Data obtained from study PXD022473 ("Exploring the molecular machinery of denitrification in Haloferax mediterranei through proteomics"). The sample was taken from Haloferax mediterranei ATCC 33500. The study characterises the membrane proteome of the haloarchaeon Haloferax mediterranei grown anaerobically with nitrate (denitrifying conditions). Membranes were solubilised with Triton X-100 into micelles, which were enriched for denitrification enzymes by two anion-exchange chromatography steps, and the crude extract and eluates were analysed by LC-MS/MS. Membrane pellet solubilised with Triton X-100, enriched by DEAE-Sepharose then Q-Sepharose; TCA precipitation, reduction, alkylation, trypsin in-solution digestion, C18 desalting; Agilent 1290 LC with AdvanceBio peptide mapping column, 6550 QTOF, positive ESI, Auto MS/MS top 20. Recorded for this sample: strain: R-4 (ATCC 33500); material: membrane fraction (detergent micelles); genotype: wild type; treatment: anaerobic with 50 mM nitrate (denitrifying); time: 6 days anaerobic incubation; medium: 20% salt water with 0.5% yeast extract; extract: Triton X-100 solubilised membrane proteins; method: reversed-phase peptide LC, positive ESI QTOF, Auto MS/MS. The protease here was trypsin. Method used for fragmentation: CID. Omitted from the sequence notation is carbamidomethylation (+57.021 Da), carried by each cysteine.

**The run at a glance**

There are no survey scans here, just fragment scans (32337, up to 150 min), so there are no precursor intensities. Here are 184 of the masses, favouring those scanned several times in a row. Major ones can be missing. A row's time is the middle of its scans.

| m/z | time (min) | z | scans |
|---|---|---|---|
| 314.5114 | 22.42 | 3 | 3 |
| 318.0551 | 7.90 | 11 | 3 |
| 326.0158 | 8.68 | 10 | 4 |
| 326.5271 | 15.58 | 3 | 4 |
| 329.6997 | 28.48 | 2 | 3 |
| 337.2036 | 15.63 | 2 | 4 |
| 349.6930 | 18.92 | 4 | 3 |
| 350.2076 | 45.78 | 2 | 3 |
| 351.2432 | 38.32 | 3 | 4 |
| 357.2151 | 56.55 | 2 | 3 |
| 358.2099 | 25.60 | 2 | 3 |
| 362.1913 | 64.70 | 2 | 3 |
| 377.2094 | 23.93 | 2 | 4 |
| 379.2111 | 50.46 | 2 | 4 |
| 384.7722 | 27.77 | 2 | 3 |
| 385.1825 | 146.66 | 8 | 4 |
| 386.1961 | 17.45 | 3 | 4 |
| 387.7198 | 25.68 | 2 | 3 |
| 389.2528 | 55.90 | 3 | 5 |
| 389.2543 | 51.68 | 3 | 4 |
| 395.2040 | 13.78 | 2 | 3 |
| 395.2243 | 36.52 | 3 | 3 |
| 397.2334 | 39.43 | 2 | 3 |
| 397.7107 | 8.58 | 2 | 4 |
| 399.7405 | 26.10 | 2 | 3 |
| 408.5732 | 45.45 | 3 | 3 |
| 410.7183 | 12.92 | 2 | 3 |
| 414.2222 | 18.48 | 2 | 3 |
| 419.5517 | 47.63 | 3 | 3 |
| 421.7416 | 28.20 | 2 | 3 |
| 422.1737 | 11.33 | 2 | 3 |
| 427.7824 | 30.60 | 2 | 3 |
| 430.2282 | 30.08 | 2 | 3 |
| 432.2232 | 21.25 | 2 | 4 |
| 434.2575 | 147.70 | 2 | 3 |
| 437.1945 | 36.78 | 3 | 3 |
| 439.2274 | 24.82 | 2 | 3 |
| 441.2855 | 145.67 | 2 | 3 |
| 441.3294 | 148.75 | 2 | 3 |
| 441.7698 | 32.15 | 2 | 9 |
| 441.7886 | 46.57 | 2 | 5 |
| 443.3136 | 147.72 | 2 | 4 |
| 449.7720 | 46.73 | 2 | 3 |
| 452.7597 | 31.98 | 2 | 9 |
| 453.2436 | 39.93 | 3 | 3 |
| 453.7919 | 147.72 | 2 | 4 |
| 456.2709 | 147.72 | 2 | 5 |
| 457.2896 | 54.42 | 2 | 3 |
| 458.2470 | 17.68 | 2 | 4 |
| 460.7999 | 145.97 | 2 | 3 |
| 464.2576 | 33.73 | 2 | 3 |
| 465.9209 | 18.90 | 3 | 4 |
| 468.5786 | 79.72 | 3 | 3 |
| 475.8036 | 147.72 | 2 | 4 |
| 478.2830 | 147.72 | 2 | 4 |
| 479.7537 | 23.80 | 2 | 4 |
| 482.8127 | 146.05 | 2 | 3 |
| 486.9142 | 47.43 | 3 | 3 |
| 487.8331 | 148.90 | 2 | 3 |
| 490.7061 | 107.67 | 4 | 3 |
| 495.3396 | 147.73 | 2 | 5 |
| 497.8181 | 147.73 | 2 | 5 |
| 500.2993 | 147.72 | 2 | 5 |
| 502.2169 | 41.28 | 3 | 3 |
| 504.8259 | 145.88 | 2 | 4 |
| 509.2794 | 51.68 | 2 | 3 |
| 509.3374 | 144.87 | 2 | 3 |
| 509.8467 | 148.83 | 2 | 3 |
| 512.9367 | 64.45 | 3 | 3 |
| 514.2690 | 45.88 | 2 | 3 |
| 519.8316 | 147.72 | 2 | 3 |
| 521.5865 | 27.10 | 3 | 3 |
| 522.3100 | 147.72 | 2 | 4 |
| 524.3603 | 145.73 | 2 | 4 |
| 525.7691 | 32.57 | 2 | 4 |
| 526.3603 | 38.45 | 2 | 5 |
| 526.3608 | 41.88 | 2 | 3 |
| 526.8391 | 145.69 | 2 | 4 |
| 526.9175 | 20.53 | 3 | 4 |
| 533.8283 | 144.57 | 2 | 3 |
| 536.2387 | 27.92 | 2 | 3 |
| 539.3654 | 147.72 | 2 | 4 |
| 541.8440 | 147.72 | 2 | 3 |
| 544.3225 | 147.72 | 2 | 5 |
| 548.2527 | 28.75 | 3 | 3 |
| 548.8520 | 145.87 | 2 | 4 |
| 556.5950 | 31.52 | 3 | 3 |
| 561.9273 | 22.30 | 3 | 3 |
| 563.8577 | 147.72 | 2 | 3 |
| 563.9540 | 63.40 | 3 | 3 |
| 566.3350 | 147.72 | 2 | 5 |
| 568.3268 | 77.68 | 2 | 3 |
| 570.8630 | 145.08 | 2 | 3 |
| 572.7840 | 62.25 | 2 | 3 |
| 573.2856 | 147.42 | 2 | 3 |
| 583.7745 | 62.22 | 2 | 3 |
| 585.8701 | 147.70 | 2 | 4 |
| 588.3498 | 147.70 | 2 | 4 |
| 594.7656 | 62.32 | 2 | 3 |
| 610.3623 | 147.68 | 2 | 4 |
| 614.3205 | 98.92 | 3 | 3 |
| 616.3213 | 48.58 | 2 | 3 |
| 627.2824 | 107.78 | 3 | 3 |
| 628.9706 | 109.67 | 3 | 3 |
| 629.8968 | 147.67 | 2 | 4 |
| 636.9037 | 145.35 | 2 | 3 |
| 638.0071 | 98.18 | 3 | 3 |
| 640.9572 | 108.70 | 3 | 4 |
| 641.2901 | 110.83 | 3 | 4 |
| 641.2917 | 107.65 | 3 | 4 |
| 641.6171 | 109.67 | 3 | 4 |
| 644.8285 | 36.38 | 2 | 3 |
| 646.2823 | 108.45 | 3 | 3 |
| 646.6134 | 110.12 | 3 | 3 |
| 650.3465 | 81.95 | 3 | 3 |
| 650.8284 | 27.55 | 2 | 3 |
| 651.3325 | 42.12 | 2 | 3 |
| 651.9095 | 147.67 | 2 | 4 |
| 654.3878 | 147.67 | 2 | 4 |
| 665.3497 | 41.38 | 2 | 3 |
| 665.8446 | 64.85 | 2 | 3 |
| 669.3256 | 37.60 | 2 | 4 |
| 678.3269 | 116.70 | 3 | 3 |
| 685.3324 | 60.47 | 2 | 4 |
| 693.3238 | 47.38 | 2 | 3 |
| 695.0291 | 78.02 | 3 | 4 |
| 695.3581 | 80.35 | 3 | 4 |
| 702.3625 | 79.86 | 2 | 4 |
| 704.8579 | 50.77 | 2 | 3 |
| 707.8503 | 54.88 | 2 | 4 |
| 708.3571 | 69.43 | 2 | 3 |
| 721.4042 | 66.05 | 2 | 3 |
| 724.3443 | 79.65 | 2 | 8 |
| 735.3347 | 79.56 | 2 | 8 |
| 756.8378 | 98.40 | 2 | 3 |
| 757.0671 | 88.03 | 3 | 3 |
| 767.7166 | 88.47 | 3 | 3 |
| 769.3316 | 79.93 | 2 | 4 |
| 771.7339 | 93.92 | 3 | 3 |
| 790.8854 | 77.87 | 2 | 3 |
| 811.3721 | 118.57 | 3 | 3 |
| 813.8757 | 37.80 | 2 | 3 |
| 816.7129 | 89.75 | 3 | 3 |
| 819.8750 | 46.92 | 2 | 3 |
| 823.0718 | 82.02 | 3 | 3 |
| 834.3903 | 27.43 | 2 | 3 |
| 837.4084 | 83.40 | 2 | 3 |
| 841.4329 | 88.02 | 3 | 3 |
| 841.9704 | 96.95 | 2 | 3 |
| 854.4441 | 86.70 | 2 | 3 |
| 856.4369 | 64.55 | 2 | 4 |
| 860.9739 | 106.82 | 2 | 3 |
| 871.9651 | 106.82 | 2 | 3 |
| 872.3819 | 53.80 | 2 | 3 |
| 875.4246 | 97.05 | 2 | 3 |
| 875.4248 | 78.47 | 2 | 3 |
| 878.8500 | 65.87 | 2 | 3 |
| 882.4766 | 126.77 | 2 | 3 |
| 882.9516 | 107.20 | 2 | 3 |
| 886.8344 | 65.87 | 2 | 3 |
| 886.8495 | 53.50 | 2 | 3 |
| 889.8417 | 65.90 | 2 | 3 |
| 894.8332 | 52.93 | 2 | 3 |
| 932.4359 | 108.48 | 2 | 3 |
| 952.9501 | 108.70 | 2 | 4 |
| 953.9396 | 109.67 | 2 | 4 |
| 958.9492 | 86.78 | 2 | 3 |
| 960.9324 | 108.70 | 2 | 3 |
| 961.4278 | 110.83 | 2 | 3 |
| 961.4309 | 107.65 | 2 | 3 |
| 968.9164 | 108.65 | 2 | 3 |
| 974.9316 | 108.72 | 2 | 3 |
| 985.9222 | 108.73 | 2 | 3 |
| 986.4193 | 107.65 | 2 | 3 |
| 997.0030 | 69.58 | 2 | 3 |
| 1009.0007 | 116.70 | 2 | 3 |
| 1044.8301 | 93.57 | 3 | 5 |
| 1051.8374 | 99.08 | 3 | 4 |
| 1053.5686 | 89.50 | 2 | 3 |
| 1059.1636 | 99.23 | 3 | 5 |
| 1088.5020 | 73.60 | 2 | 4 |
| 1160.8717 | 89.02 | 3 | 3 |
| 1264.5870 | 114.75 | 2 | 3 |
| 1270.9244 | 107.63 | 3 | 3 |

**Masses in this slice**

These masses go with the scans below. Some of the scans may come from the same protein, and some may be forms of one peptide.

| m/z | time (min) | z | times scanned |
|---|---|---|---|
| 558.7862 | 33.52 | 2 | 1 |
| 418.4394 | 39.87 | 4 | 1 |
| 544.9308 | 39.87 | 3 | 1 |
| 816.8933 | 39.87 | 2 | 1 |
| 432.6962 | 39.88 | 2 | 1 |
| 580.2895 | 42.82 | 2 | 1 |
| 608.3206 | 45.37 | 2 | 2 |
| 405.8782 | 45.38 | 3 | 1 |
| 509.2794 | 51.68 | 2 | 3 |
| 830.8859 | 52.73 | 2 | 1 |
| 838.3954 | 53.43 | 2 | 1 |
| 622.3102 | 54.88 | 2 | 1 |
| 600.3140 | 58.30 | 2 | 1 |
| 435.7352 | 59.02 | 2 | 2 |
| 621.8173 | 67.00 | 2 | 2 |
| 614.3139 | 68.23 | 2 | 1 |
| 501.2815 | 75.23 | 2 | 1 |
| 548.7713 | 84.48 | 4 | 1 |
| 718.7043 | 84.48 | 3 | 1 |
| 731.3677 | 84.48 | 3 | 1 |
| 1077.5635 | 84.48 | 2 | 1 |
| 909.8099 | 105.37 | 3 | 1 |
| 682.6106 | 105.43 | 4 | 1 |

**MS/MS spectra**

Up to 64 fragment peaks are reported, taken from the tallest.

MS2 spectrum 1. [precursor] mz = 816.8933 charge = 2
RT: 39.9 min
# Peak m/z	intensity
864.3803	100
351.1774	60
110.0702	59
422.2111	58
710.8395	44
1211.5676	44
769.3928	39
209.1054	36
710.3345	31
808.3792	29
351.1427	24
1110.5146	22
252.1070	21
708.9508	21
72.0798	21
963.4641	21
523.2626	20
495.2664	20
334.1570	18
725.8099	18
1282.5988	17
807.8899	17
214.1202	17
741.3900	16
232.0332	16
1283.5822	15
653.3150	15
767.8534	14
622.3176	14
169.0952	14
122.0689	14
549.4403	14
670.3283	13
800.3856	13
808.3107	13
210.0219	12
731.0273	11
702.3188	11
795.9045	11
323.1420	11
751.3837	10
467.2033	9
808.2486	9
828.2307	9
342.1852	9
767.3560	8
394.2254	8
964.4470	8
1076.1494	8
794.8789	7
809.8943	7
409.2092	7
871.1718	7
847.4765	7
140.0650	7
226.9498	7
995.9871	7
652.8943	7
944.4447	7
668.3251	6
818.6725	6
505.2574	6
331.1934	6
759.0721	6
Interpretation: VNHATFVPENDAYR
Conf.: 99%
Fragment assignments: 72.0798 V immonium; 110.0702 H immonium; 214.1202 b2; 252.1070 internal NH; 334.1570 b3-NH3; 351.1774 b3; 422.2111 b4; 495.2664 a5; 505.2574 b5-H2O; 523.2626 b5; 653.3150 b6-NH3; 670.3283 b6; 710.3345 y12(2+); 710.8395 y12(2+) isotope; 751.3837 b7-H2O; 767.3560 y13(2+); 767.8534 y13(2+) isotope; 769.3928 b7; 807.8899 parent-H2O(2+); 808.3792 parent-NH3(2+); 864.3803 y7; 963.4641 y8; 1110.5146 y9; 1211.5676 y10; 1282.5988 y11

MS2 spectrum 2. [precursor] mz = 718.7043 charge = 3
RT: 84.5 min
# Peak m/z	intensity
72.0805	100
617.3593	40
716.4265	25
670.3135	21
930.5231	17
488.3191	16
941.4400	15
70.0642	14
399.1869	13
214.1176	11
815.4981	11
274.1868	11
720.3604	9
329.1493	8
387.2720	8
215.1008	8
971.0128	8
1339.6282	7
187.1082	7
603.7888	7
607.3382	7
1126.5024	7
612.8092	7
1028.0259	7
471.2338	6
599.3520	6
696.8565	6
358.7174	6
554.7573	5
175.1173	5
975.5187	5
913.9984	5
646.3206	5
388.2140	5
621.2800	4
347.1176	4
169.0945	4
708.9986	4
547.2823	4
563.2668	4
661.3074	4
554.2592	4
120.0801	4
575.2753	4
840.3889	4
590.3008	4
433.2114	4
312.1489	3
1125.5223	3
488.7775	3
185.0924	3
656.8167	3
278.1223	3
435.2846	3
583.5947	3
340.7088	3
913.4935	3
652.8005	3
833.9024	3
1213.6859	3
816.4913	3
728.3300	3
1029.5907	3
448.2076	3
Interpretation: VNDFVAHGTPSVDVVETLVR
Conf.: 90%
Fragment assignments: 70.0642 P immonium; 72.0805 V immonium; 120.0801 F immonium; 175.1173 y1; 185.0924 internal PS; 187.1082 internal SV; 214.1176 b2; 215.1008 internal VD; 274.1868 y2; 329.1493 b3; 358.7174 y6(2+); 387.2720 y3; 399.1869 internal PSVD; 471.2338 b9(2+); 488.3191 y4; 547.2823 a5; 554.2592 b11-H2O(2+); 554.7573 b11-NH3(2+); 563.2668 b11(2+); 575.2753 b5; 599.3520 y5-H2O; 603.7888 b12-H2O(2+); 607.3382 y11(2+); 612.8092 b12(2+); 617.3593 y5; 646.3206 b6; 661.3074 b13-H2O(2+); 670.3135 b13(2+); 716.4265 y6; 815.4981 y7; 833.9024 b16(2+); 840.3889 b8; 913.4935 y17(2+); 913.9984 y17(2+) isotope; 930.5231 y8; 941.4400 b9; 971.0128 y18(2+); 1028.0259 y19(2+); 1029.5907 y9; 1125.5223 b11; 1213.6859 y11; 1339.6282 b13

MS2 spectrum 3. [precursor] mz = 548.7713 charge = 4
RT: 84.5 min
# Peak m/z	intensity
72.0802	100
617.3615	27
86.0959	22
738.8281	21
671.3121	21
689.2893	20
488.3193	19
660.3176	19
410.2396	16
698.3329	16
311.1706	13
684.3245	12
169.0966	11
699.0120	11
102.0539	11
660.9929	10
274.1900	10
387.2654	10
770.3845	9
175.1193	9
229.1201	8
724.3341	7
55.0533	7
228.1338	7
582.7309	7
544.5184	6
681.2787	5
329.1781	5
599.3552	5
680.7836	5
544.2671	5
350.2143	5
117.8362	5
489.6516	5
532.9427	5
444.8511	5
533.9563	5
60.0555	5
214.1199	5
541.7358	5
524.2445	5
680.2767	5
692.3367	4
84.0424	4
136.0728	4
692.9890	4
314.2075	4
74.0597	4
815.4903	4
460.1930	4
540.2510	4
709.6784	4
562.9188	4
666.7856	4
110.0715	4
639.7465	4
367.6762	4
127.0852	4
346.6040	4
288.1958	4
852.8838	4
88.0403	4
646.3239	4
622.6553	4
Relative to scan 2, this peptide measures about 37.97 Da heavier. The peaks in common include scan 2's b2, b6, y1, y2, y3, y4, y5 and y7. Moved by the same mass, divided by the ion's charge: that scan's b13(2+) to 689.2893, b16(2+) to 852.8838.
Interpretation: VNDFVAHGTPSVDVVETLVR and a calcium ion in place of two protons (+37.947 Da), position not fixed by the fragments
Conf.: 90%
Fragment assignments: 72.0802 V immonium; 74.0597 T immonium; 86.0959 L/I immonium; 88.0403 D immonium; 102.0539 E immonium; 110.0715 H immonium; 175.1193 y1; 214.1199 b2; 229.1201 internal VE; 274.1900 y2; 314.2075 internal TLV; 387.2654 y3; 488.3193 y4; 544.2671 parent-H2O(4+); 544.5184 parent-NH3(4+); 599.3552 y5-H2O; 617.3615 y5; 646.3239 b6; 660.3176 y18(3+); 680.2767 b13-H2O(2+); 680.7836 b13-NH3(2+); 689.2893 b13(2+); 698.3329 y19(3+); 738.8281 b14(2+); 815.4903 y7; 852.8838 b16(2+)

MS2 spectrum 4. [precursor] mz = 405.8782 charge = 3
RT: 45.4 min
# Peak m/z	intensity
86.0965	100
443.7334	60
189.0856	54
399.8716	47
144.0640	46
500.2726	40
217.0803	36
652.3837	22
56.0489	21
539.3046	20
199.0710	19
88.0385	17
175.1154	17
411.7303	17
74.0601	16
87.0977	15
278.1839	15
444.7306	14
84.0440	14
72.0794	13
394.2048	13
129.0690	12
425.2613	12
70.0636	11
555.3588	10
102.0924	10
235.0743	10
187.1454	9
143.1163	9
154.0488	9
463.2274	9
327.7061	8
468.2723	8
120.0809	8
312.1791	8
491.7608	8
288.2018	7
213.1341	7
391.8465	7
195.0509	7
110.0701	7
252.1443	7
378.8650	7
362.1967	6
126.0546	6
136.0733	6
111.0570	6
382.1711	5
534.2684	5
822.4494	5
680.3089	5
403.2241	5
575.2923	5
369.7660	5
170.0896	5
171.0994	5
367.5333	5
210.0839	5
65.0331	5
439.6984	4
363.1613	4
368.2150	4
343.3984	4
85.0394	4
Interpretation: DTLSM(ox)LNIHR
Conf.: 99%
Fragment assignments: 74.0601 T immonium; 86.0965 L/I immonium; 88.0385 a1; 110.0701 H immonium; 189.0856 a2; 199.0710 b2-H2O; 213.1341 y3(2+); 217.0803 b2; 235.0743 internal SM(ox); 312.1791 y2; 367.5333 y9(3+); 399.8716 parent-H2O(3+); 411.7303 y7-CH4SO(2+); 425.2613 y3; 443.7334 y7(2+); 468.2723 y8-CH4SO(2+); 491.7608 y8-NH3(2+); 500.2726 y8(2+); 539.3046 y4; 652.3837 y5

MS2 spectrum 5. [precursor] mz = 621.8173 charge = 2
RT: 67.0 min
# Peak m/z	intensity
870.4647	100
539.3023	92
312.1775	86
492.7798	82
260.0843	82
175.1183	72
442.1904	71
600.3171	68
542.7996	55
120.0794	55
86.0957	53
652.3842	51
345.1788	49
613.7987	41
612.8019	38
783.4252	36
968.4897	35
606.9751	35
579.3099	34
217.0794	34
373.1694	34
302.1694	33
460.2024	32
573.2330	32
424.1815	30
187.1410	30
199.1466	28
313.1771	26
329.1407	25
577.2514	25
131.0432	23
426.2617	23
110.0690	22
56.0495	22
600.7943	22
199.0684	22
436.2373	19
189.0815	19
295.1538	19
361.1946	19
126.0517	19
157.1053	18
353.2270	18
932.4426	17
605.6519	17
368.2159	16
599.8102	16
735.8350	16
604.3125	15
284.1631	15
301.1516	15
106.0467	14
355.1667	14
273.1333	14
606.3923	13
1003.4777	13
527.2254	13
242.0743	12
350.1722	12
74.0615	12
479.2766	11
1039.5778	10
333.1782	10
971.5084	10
Against scan 4, the neutral mass is about 27.01 Da heavier. Recurring here: scan 4's y2, y4 and y5.
Interpretation: (carb)-DTLSMLNIHR
Conf.: 85%
Close rivals: anything else, probability 15%
Fragment assignments: 86.0957 L/I immonium; 110.0690 H immonium; 131.0432 a1; 175.1183 y1; 242.0743 b2-H2O; 260.0843 b2; 295.1538 y2-NH3; 302.1694 internal TLS; 312.1775 y2; 345.1788 a3; 373.1694 b3; 442.1904 b4-H2O; 460.2024 b4; 539.3023 y4; 542.7996 y9(2+); 573.2330 b5-H2O; 612.8019 parent-H2O(2+); 652.3842 y5; 783.4252 y6; 870.4647 y7

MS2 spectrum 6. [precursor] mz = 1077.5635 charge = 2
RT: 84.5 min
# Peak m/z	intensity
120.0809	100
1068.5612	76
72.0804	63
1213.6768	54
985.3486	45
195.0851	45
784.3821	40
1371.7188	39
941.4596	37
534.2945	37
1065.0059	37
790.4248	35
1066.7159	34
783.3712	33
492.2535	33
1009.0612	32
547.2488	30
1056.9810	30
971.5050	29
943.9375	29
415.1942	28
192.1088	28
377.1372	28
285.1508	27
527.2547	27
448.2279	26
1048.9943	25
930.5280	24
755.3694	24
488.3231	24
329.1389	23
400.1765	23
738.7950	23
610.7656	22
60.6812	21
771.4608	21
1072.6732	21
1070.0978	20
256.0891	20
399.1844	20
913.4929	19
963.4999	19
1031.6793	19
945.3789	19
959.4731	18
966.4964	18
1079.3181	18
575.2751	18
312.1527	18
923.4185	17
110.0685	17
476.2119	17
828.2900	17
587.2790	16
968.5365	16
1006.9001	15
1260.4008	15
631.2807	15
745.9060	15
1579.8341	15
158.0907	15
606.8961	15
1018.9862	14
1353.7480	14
Same neutral mass as scan 2, in a different charge state and at about the same time. Shared peaks include that scan's b5, b9, y4, y8, y11 and y17(2+).
Interpretation: VNDFVAHGTPSVDVVETLVR
Conf.: 90%
Fragment assignments: 72.0804 V immonium; 110.0685 H immonium; 120.0809 F immonium; 158.0907 y1-NH3; 399.1844 internal PSVD; 476.2119 b4; 488.3231 y4; 575.2751 b5; 745.9060 y14-H2O(2+); 783.3712 b7; 790.4248 y15(2+); 913.4929 y17(2+); 930.5280 y8; 941.4596 b9; 1068.5612 parent-H2O(2+); 1213.6768 y11; 1353.7480 y13-H2O; 1579.8341 y15

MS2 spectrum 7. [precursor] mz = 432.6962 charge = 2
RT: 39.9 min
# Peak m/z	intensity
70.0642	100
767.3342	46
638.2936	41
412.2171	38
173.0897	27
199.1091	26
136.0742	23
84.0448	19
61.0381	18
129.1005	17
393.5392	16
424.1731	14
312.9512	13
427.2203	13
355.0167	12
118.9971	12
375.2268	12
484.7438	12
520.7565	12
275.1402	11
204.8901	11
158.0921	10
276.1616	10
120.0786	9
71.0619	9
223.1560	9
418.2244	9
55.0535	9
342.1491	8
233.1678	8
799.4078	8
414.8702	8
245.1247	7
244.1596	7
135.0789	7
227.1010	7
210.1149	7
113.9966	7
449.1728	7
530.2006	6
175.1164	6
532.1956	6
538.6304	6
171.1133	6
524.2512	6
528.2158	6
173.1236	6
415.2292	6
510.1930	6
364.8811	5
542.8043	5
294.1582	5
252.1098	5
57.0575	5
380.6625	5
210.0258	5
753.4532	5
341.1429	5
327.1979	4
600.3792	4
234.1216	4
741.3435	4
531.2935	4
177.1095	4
Interpretation: PENDAYR
Conf.: 80%
Close rivals: anything else, probability 20%
Fragment assignments: 70.0642 P immonium; 84.0448 E-H2O immonium; 136.0742 Y immonium; 158.0921 y1-NH3; 175.1164 y1; 199.1091 a2; 227.1010 b2; 341.1429 b3; 510.1930 b5-NH3; 524.2512 y4; 638.2936 y5; 767.3342 y6

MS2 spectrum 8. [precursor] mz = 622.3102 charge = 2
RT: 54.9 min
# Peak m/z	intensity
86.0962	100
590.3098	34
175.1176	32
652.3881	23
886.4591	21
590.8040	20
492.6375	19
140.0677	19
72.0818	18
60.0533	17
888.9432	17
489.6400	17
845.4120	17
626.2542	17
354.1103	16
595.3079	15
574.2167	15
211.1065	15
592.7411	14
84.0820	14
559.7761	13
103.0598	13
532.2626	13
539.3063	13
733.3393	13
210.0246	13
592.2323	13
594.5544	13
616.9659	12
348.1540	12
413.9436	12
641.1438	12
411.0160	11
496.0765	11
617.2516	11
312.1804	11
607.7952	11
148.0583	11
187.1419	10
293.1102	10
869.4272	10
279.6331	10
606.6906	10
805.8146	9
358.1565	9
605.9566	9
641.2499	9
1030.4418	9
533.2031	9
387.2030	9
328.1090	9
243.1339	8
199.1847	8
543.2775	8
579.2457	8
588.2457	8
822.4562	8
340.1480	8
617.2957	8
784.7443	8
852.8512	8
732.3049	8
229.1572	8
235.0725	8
Compared with scan 4, the neutral mass is about 27.99 Da heavier. Shared peaks include that scan's y2, y4 and y5.
Interpretation: (fo)-DTLSM(ox)LNIHR
Conf.: 80%
Close rivals: DT(fo)LSM(ox)LNIHR, probability 5%; anything else, probability 15%
Fragment assignments (top candidate): 86.0962 L/I immonium; 175.1176 y1; 312.1804 y2; 340.1480 b3-H2O; 358.1565 b3; 539.3063 y4; 574.2167 b5-H2O; 590.3098 parent-CH4SO(2+); 592.2323 b5; 652.3881 y5; 822.4562 y7-CH4SO; 869.4272 y7-NH3; 886.4591 y7

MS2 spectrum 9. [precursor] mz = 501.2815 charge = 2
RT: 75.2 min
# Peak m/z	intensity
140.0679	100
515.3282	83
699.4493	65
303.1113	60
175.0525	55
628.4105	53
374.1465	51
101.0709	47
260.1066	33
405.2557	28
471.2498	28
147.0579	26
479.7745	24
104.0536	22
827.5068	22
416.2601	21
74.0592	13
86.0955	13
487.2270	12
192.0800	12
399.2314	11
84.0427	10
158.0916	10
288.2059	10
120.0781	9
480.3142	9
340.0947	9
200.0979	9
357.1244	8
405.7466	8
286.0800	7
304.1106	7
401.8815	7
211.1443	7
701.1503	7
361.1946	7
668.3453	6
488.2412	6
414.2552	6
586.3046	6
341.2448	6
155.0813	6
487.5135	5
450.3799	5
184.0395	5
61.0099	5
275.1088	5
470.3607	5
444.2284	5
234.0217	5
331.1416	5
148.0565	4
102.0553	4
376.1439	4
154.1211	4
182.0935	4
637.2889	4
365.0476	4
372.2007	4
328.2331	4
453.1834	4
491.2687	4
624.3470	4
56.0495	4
Interpretation: (carb)-MQAIVQLR
Conf.: 90%
Fragment assignments: 84.0427 Q-NH3 immonium; 86.0955 L/I immonium; 101.0709 Q immonium; 104.0536 M immonium; 147.0579 a1; 158.0916 y1-NH3; 175.0525 b1; 286.0800 b2-NH3; 288.2059 y2; 303.1113 b2; 357.1244 b3-NH3; 374.1465 b3; 399.2314 y3-NH3; 405.7466 y7-NH3(2+); 414.2552 y7(2+); 416.2601 y3; 487.2270 b4; 515.3282 y4; 586.3046 b5; 628.4105 y5; 699.4493 y6; 827.5068 y7

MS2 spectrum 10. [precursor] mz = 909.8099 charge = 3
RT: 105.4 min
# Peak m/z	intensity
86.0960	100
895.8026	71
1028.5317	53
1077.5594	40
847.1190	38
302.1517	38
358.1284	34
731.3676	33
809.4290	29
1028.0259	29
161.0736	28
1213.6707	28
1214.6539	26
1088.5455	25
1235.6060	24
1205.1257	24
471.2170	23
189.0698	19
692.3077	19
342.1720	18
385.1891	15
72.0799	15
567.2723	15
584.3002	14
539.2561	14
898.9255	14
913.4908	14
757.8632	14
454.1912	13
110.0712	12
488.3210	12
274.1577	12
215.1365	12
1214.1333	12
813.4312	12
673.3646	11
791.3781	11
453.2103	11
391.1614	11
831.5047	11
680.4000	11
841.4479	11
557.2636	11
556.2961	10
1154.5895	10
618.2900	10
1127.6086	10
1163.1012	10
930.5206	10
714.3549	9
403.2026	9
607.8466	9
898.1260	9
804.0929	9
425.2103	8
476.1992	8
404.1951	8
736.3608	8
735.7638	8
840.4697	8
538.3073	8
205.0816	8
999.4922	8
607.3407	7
Interpretation: GMITK(carb)VNDFVAHGTPSVDVVETLVR
Conf.: 40%
Close rivals: anything else, probability 60%
Fragment assignments: 72.0799 V immonium; 86.0960 L/I immonium; 110.0712 H immonium; 161.0736 a2; 189.0698 b2; 274.1577 a3; 302.1517 b3; 385.1891 b4-H2O; 403.2026 b4; 488.3210 y4; 556.2961 b5-H2O; 607.3407 y11(2+); 607.8466 y11(2+) isotope; 673.3646 b6; 757.8632 b14(2+); 809.4290 y22(3+); 847.1190 y23(3+); 913.4908 y17(2+); 930.5206 y8; 1028.0259 y19(2+); 1028.5317 y19(2+) isotope; 1077.5594 y20(2+); 1154.5895 y21-NH3(2+); 1163.1012 y21(2+); 1205.1257 y22-NH3(2+); 1213.6707 y11

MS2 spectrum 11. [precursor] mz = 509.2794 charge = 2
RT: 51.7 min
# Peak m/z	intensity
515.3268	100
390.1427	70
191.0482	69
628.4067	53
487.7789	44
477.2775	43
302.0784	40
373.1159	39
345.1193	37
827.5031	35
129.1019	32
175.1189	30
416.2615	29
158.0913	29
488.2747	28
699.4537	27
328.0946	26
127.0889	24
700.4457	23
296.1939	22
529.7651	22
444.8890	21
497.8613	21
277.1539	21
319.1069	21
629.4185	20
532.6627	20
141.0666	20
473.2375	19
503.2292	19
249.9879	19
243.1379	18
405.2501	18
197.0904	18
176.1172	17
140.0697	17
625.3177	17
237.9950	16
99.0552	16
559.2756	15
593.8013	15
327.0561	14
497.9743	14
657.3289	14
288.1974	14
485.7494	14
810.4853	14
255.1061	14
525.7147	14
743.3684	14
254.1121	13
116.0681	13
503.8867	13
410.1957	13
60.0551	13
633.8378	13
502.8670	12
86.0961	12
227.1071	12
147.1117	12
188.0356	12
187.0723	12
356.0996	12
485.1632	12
Relative to scan 9, the neutral mass is about 16.00 Da heavier. The peaks in common include that scan's y2, y3, y4, y5, y6 and y7. Shifted by that mass: scan 9's b1 to 191.0482, b2 to 319.1069, b3 to 390.1427, b4 to 503.2292.
Interpretation: (carb)-M(ox)QAIVQLR
Conf.: 90%
Fragment assignments: 86.0961 L/I immonium; 158.0913 y1-NH3; 175.1189 y1; 191.0482 b1; 255.1061 b2-CH4SO; 288.1974 y2; 302.0784 b2-NH3; 319.1069 b2; 373.1159 b3-NH3; 390.1427 b3; 416.2615 y3; 477.2775 parent-CH4SO(2+); 503.2292 b4; 515.3268 y4; 628.4067 y5; 699.4537 y6; 810.4853 y7-NH3; 827.5031 y7

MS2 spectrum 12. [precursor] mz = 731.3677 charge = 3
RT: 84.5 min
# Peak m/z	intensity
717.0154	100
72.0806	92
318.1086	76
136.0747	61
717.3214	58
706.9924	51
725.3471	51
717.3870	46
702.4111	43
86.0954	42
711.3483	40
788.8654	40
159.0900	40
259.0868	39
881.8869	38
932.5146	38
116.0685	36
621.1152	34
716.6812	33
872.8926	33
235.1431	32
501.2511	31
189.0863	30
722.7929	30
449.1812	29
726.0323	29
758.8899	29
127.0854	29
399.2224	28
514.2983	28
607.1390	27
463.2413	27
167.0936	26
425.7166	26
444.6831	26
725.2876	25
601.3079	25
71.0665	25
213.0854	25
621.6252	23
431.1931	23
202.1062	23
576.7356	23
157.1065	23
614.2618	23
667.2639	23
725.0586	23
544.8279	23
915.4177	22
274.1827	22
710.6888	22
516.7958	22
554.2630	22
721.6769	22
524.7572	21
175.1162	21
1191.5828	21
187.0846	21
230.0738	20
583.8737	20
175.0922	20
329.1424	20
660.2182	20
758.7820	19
Interpretation: none found

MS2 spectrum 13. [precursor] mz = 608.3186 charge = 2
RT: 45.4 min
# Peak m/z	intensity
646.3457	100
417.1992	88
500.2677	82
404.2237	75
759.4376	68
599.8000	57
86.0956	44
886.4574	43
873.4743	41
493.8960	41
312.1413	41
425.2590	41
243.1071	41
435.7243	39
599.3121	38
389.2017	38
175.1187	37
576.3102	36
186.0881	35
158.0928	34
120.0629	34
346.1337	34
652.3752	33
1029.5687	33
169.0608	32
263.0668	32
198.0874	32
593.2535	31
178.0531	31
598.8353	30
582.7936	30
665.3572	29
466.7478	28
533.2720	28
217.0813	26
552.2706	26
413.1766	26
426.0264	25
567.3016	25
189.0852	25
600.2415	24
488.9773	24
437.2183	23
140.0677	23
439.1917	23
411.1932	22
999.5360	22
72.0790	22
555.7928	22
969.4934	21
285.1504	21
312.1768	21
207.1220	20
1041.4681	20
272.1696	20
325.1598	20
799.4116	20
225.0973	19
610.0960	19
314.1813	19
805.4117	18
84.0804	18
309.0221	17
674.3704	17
Same neutral mass as scan 4, in a different charge state and at about the same time. Recurring here: that scan's b2, y2, y3 and y8(2+).
Interpretation: DTLSM(ox)LNIHR
Conf.: 90%
Fragment assignments: 86.0956 L/I immonium; 158.0928 y1-NH3; 175.1187 y1; 189.0852 a2; 217.0813 b2; 312.1768 y2; 389.2017 a4; 417.1992 b4; 425.2590 y3; 500.2677 y8(2+); 576.3102 parent-CH4SO(2+); 599.3121 parent-H2O(2+); 599.8000 parent-NH3(2+); 799.4116 y6; 886.4574 y7; 999.5360 y8
Probable second peptide in the scan: ANGVNLIEGTAR, charge 2, m/z 607.83; its peaks: 186.0881 b2; 243.1071 b3; 404.2237 y4; 646.3457 y6; 759.4376 y7; 873.4743 y8; 969.4934 b10; 1029.5687 y10

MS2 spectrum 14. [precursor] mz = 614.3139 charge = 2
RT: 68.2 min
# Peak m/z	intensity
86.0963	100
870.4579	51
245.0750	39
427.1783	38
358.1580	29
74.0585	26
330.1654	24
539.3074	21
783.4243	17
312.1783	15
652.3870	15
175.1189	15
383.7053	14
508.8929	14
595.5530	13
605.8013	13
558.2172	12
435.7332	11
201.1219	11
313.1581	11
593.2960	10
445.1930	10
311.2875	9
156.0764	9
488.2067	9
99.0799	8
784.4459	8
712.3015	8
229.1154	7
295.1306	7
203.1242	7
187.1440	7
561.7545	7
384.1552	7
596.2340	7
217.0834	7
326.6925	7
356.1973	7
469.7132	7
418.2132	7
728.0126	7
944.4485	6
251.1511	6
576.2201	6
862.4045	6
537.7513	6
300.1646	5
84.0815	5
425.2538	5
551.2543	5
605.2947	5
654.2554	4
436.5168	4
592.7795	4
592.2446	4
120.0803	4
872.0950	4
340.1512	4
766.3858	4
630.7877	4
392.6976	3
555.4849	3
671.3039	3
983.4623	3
Compared with scan 13, the neutral mass is about 11.99 Da heavier. Shared peaks include that scan's y1, y2 and y3.
Interpretation: (fo)-DTLSMLNIHR
Conf.: 80%
Close rivals: DT(fo)LSMLNIHR, probability 10%
Fragment assignments (top candidate): 74.0585 T immonium; 86.0963 L/I immonium; 175.1189 y1; 201.1219 internal LS; 217.0834 a2; 245.0750 b2; 251.1511 internal IH; 312.1783 y2; 326.6925 y5(2+); 330.1654 a3; 340.1512 b3-H2O; 358.1580 b3; 383.7053 y6-NH3(2+); 425.2538 y3; 427.1783 b4-H2O; 435.7332 y7(2+); 445.1930 b4; 539.3074 y4; 558.2172 b5-H2O; 605.2947 parent-H2O(2+); 605.8013 parent-NH3(2+); 652.3870 y5; 671.3039 b6-H2O; 783.4243 y6; 870.4579 y7

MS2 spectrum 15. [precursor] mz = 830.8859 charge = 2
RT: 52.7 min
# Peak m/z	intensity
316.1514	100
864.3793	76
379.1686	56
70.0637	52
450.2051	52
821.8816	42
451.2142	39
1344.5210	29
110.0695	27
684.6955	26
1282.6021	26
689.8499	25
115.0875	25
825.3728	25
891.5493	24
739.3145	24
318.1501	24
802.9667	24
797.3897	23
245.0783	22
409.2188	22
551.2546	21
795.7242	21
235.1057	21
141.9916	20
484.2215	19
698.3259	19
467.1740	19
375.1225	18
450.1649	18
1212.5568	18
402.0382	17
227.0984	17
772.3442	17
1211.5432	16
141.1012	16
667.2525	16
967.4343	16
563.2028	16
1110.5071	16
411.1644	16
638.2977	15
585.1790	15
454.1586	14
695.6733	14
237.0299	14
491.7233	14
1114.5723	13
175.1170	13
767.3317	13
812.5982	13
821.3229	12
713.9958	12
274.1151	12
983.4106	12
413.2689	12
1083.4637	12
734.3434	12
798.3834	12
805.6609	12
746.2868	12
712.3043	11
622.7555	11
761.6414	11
Compared with scan 1, this peptide measures about 27.99 Da heavier. Recurring here: that scan's y7, y9, y10 and y11. Shifted by that mass: scan 1's b3 to 379.1686, b4 to 450.2051, b5 to 551.2546, b6 to 698.3259, b7 to 797.3897.
Interpretation: (fo)-VNHATFVPENDAYR
Conf.: 85%
Close rivals: anything else, probability 15%
Fragment assignments: 70.0637 P immonium; 110.0695 H immonium; 175.1170 y1; 379.1686 b3; 409.2188 y3; 450.2051 b4; 551.2546 b5; 638.2977 y5; 698.3259 b6; 767.3317 y6; 797.3897 b7; 821.8816 parent-H2O(2+); 864.3793 y7; 1110.5071 y9; 1211.5432 y10; 1212.5568 y10 isotope; 1282.6021 y11

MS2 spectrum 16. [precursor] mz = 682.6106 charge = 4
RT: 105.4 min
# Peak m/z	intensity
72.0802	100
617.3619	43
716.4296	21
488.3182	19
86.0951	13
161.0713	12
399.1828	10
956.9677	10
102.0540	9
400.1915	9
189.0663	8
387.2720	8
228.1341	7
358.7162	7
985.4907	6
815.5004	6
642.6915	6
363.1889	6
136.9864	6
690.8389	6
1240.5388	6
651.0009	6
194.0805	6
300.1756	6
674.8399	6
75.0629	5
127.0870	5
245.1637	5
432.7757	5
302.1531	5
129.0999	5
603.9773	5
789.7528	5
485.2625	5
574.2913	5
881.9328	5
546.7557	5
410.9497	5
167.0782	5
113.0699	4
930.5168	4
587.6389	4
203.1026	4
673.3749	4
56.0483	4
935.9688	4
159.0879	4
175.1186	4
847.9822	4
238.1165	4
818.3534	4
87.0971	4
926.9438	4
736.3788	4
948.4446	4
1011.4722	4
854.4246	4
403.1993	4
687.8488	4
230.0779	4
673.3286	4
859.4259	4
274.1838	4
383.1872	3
Against scan 2, the neutral mass is about 573.32 Da heavier. Recurring here: scan 2's y2, y3, y4, y5, y6, y6(2+), y7 and y8. Shifted by that mass, divided by the ion's charge: scan 2's b13(2+) to 956.9677 (b18(2+) here).
Interpretation: GMITK(carb)VNDFVAHGTPSVDVVETLVR
Conf.: 80%
Close rivals: anything else, probability 20%
Fragment assignments: 72.0802 V immonium; 86.0951 L/I immonium; 102.0540 E immonium; 161.0713 a2; 175.1186 y1; 189.0663 b2; 230.0779 internal ND; 274.1838 y2; 300.1756 y5-H2O(2+); 302.1531 b3; 358.7162 y6(2+); 387.2720 y3; 403.1993 b4; 488.3182 y4; 574.2913 b5; 617.3619 y5; 673.3749 b6; 716.4296 y6; 815.5004 y7; 930.5168 y8; 948.4446 b18-NH3(2+); 956.9677 b18(2+)

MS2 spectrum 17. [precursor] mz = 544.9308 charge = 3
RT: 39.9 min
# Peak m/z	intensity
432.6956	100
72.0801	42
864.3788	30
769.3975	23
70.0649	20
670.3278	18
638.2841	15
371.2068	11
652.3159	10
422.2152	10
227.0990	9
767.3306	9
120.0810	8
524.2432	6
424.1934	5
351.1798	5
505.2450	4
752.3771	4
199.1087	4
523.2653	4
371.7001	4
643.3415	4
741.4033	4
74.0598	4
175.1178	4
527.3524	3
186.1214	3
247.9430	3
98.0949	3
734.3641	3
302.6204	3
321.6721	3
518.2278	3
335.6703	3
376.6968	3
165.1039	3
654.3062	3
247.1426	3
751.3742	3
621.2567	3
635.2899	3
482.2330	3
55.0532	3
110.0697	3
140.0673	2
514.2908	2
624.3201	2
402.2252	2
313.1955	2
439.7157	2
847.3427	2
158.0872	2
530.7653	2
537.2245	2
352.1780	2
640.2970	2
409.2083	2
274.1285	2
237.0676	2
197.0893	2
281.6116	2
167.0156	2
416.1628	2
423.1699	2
The same neutral mass as scan 1, at another charge and at about the same time. Recurring here: scan 1's b3, b4, b5, b6, b7 and y7.
Interpretation: VNHATFVPENDAYR
Conf.: 99%
Fragment assignments: 70.0649 P immonium; 72.0801 V immonium; 74.0598 T immonium; 110.0697 H immonium; 120.0810 F immonium; 175.1178 y1; 186.1214 a2; 197.0893 b2-NH3; 247.1426 internal FV; 335.6703 b6(2+); 351.1798 b3; 376.6968 b7-NH3(2+); 422.2152 b4; 424.1934 internal NHAT; 432.6956 y7(2+); 482.2330 y8(2+); 505.2450 b5-H2O; 523.2653 b5; 524.2432 y4; 621.2567 y5-NH3; 638.2841 y5; 652.3159 b6-H2O; 670.3278 b6; 741.4033 a7; 751.3742 b7-H2O; 752.3771 b7-NH3; 767.3306 y6; 769.3975 b7; 847.3427 y7-NH3; 864.3788 y7

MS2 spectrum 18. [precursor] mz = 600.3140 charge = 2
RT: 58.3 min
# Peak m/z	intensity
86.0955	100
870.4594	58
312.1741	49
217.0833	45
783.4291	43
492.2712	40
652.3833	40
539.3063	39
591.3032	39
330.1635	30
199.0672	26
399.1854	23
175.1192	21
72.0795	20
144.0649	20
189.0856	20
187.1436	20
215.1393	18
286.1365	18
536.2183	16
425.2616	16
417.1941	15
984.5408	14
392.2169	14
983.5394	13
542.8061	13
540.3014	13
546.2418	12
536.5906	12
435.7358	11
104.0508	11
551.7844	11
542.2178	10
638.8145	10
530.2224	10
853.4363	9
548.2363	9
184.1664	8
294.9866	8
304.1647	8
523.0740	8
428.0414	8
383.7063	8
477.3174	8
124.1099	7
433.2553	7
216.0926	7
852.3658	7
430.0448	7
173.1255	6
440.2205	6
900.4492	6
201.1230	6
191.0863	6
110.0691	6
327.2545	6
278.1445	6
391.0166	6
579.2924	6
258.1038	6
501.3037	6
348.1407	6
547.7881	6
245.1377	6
Relative to scan 4, this peptide measures about 16.00 Da lighter. Shared peaks include that scan's b2, y2, y3, y4 and y5. Shifted by that mass, divided by the ion's charge: scan 4's y7(2+) to 435.7358, y8(2+) to 492.2712.
Interpretation: DTLSMLNIHR
Conf.: 99%
Fragment assignments: 86.0955 L/I immonium; 104.0508 M immonium; 110.0691 H immonium; 175.1192 y1; 187.1436 internal TL-CO; 189.0856 a2; 201.1230 internal LS; 215.1393 internal TL; 217.0833 b2; 312.1741 y2; 330.1635 b3; 383.7063 y6-NH3(2+); 392.2169 y6(2+); 399.1854 b4-H2O; 417.1941 b4; 425.2616 y3; 435.7358 y7(2+); 492.2712 y8(2+); 530.2224 b5-H2O; 539.3063 y4; 542.8061 y9(2+); 548.2363 b5; 591.3032 parent-H2O(2+); 652.3833 y5; 783.4291 y6; 853.4363 y7-NH3; 870.4594 y7; 983.5394 y8; 984.5408 y8 isotope

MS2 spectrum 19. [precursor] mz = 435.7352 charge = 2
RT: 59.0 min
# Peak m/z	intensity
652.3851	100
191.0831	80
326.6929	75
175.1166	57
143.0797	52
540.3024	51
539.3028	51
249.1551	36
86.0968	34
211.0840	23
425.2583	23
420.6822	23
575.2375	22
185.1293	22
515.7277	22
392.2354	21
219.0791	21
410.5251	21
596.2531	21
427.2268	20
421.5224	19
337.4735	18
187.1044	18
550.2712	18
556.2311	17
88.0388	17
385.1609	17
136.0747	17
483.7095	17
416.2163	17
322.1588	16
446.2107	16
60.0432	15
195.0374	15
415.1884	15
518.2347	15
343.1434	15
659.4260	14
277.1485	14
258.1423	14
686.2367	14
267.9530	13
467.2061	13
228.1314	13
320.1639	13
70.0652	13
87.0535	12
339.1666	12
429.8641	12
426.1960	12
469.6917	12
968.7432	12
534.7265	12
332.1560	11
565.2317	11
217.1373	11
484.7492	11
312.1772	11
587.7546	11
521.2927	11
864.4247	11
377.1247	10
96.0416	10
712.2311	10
Compared with scan 18, this peptide measures about 329.16 Da lighter. Recurring here: that scan's y1, y2, y3, y4 and y5. Shifted by that mass: scan 18's b5 to 219.0791 (b2 here).
Interpretation: SMLNIHR
Conf.: 98%
Fragment assignments: 60.0432 a1; 86.0968 L/I immonium; 87.0535 N immonium; 175.1166 y1; 191.0831 a2; 219.0791 b2; 312.1772 y2; 326.6929 y5(2+); 425.2583 y3; 427.2268 parent-NH3(2+); 446.2107 b4; 521.2927 y4-H2O; 539.3028 y4; 652.3851 y5

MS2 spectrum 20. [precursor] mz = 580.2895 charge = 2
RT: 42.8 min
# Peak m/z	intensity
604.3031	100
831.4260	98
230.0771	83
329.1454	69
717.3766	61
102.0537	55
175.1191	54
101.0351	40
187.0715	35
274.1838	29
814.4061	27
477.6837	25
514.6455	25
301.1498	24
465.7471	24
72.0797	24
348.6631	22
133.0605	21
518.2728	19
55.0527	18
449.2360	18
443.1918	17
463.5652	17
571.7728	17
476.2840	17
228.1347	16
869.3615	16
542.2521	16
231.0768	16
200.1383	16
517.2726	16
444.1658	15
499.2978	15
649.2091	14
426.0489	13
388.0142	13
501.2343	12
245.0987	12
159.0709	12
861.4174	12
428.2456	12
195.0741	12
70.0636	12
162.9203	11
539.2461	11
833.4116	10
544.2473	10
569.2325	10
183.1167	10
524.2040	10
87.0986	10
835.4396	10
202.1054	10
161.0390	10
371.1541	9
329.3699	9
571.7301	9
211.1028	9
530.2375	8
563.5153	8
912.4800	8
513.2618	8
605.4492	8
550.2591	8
Interpretation: (carb)-GEVNISQDVR
Conf.: 85%
Close rivals: anything else, probability 15%
Fragment assignments: 72.0797 V immonium; 101.0351 b1; 102.0537 E immonium; 175.1191 y1; 200.1383 internal NI-CO; 228.1347 internal NI; 230.0771 b2; 274.1838 y2; 301.1498 a3; 329.1454 b3; 443.1918 b4; 465.7471 y8(2+); 517.2726 y4; 539.2461 b5-NH3; 571.7728 parent-NH3(2+); 604.3031 y5; 717.3766 y6; 814.4061 y7-NH3; 831.4260 y7; 869.3615 b8-NH3; 912.4800 y8-H2O

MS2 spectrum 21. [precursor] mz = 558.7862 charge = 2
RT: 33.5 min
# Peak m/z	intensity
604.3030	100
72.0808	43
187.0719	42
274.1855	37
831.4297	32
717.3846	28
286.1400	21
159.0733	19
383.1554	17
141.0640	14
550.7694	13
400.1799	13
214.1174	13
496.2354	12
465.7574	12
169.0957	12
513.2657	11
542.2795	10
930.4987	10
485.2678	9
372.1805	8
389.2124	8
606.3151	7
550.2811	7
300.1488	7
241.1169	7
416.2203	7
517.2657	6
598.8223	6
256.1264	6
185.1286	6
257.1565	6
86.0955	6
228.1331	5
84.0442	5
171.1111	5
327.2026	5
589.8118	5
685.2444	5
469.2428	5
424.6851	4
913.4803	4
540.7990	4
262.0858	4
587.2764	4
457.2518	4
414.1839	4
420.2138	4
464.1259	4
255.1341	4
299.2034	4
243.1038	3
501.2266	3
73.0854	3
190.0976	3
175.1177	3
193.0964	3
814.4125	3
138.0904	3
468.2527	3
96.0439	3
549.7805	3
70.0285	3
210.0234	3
Relative to scan 20, this peptide measures about 43.01 Da lighter. Recurring here: that scan's y1, y2, y4, y5, y6, y7 and y8(2+). Shifted by that mass: that scan's b2 to 187.0719, b3 to 286.1400, b4 to 400.1799.
Interpretation: GEVNISQDVR
Conf.: 99%
Fragment assignments: 72.0808 V immonium; 73.0854 V immonium isotope; 84.0442 E-H2O immonium; 86.0955 L/I immonium; 159.0733 a2; 175.1177 y1; 187.0719 b2; 214.1174 internal VN; 228.1331 internal NI; 257.1565 y2-NH3; 274.1855 y2; 286.1400 b3; 327.2026 internal VNI; 372.1805 y3-NH3; 383.1554 b4-NH3; 389.2124 y3; 400.1799 b4; 416.2203 y7(2+); 465.7574 y8(2+); 485.2678 a5; 496.2354 b5-NH3; 513.2657 b5; 517.2657 y4; 549.7805 parent-H2O(2+); 550.2811 parent-NH3(2+); 587.2764 y5-NH3; 604.3030 y5; 717.3846 y6; 814.4125 y7-NH3; 831.4297 y7; 913.4803 y8-NH3; 930.4987 y8

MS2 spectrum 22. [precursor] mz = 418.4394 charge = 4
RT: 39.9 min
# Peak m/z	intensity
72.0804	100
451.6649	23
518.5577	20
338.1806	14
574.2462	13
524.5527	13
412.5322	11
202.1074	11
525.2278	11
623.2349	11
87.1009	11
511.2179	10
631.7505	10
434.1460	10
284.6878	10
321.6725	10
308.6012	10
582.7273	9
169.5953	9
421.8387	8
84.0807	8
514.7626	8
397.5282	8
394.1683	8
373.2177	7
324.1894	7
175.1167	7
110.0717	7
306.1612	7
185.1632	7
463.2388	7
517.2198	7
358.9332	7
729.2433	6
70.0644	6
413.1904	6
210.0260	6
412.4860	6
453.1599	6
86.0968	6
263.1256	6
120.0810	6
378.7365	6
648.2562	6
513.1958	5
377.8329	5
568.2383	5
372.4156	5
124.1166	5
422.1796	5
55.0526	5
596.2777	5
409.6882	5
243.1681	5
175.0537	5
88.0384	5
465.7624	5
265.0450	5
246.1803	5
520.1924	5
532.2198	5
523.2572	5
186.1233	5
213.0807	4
Against scan 17, this peptide measures about 37.96 Da heavier. Shared peaks include scan 17's b5 and y1. Shifted by that mass, divided by the ion's charge: scan 17's y7(2+) to 451.6649.
Interpretation: VNHATFVPENDAYR and a potassium ion in place of a proton (+37.956 Da), position not fixed by the fragments
Conf.: 90%
Fragment assignments: 70.0644 P immonium; 72.0804 V immonium; 88.0384 D immonium; 110.0717 H immonium; 120.0810 F immonium; 169.5953 y2(2+); 175.1167 y1; 186.1233 a2; 338.1806 y2; 451.6649 y7(2+); 517.2198 b9(2+); 523.2572 b5; 524.5527 y13(3+); 574.2462 b10(2+); 623.2349 b11-NH3(2+); 631.7505 b11(2+)

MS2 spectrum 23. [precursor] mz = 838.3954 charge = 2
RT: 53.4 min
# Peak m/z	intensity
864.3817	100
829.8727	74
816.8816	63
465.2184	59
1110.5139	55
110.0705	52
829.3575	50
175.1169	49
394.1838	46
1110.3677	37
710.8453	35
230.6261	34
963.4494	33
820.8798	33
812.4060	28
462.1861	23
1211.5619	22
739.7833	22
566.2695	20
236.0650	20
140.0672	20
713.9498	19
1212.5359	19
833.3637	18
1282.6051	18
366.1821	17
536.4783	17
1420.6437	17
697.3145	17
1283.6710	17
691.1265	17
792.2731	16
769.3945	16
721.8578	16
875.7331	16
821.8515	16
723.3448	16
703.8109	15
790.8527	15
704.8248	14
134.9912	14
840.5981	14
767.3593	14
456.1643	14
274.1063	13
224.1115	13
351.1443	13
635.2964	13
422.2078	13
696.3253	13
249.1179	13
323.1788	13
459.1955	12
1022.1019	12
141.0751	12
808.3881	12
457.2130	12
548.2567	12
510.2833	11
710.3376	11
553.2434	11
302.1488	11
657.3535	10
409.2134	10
Relative to scan 1, this peptide measures about 43.00 Da heavier. The peaks in common include scan 1's y7, y8, y9, y10, y11, y12(2+) and y13(2+). Moved by the same mass: that scan's b3 to 394.1838, b4 to 465.2184, b5 to 566.2695, b7 to 812.4060.
Interpretation: (carb)-VNHATFVPENDAYR
Conf.: 85%
Close rivals: anything else, probability 15%
Fragment assignments: 110.0705 H immonium; 175.1169 y1; 366.1821 a3; 394.1838 b3; 409.2134 y3; 465.2184 b4; 548.2567 b5-H2O; 566.2695 b5; 710.3376 y12(2+); 767.3593 y13(2+); 812.4060 b7; 829.8727 parent-NH3(2+); 864.3817 y7; 963.4494 y8; 1110.5139 y9; 1211.5619 y10; 1282.6051 y11

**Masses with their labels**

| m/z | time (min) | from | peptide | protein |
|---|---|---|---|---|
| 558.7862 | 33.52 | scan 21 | GEVNISQDVR | rpl30P |
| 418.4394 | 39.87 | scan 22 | VNHATFVPENDAYR plus a potassium ion in place of a proton (+37.956 Da), site not determined | rpl30P |
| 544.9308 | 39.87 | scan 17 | VNHATFVPENDAYR | rpl30P |
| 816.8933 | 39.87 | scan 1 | VNHATFVPENDAYR | rpl30P |
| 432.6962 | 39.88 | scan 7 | PENDAYR (uncertain) | rpl30P, if the peptide is right |
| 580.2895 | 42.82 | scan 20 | (carb)-GEVNISQDVR | rpl30P |
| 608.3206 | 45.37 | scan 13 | DTLSM(ox)LNIHR | rpl30P |
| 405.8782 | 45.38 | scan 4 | DTLSM(ox)LNIHR | rpl30P |
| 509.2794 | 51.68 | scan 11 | (carb)-M(ox)QAIVQLR | rpl30P |
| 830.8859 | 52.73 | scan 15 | (fo)-VNHATFVPENDAYR | rpl30P |
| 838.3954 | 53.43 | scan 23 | (carb)-VNHATFVPENDAYR | rpl30P |
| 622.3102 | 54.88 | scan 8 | (fo)-DTLSM(ox)LNIHR (site uncertain) | rpl30P |
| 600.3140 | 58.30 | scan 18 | DTLSMLNIHR | rpl30P |
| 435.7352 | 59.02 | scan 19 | SMLNIHR | rpl30P |
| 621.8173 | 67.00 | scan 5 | (carb)-DTLSMLNIHR | rpl30P |
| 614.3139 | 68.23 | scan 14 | (fo)-DTLSMLNIHR (site uncertain) | rpl30P |
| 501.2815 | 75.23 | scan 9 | (carb)-MQAIVQLR | rpl30P |
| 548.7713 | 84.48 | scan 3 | VNDFVAHGTPSVDVVETLVR, carrying a calcium ion in place of two protons (+37.947 Da) at an undetermined site | rpl30P |
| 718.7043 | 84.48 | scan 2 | VNDFVAHGTPSVDVVETLVR | rpl30P |
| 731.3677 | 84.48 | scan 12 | unknown | - |
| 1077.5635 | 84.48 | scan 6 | VNDFVAHGTPSVDVVETLVR | rpl30P |
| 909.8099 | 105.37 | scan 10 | GMITK(carb)VNDFVAHGTPSVDVVETLVR (only a guess) | rpl30P, if the peptide is right |
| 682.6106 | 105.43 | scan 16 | GMITK(carb)VNDFVAHGTPSVDVVETLVR (uncertain) | rpl30P, if the peptide is right |

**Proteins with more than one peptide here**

- Scans 1, 2, 3, 4, 5, 6, 8, 9, 11, 13, 14, 15, 17, 18, 19, 20, 21, 22 and 23: 6 peptides of Large ribosomal subunit protein uL30 (rpl30P, I3R7N8). These scans cover residues 1-42 and 48-67 of its 154 residues. Scans 7, 10 and 16 may belong here too.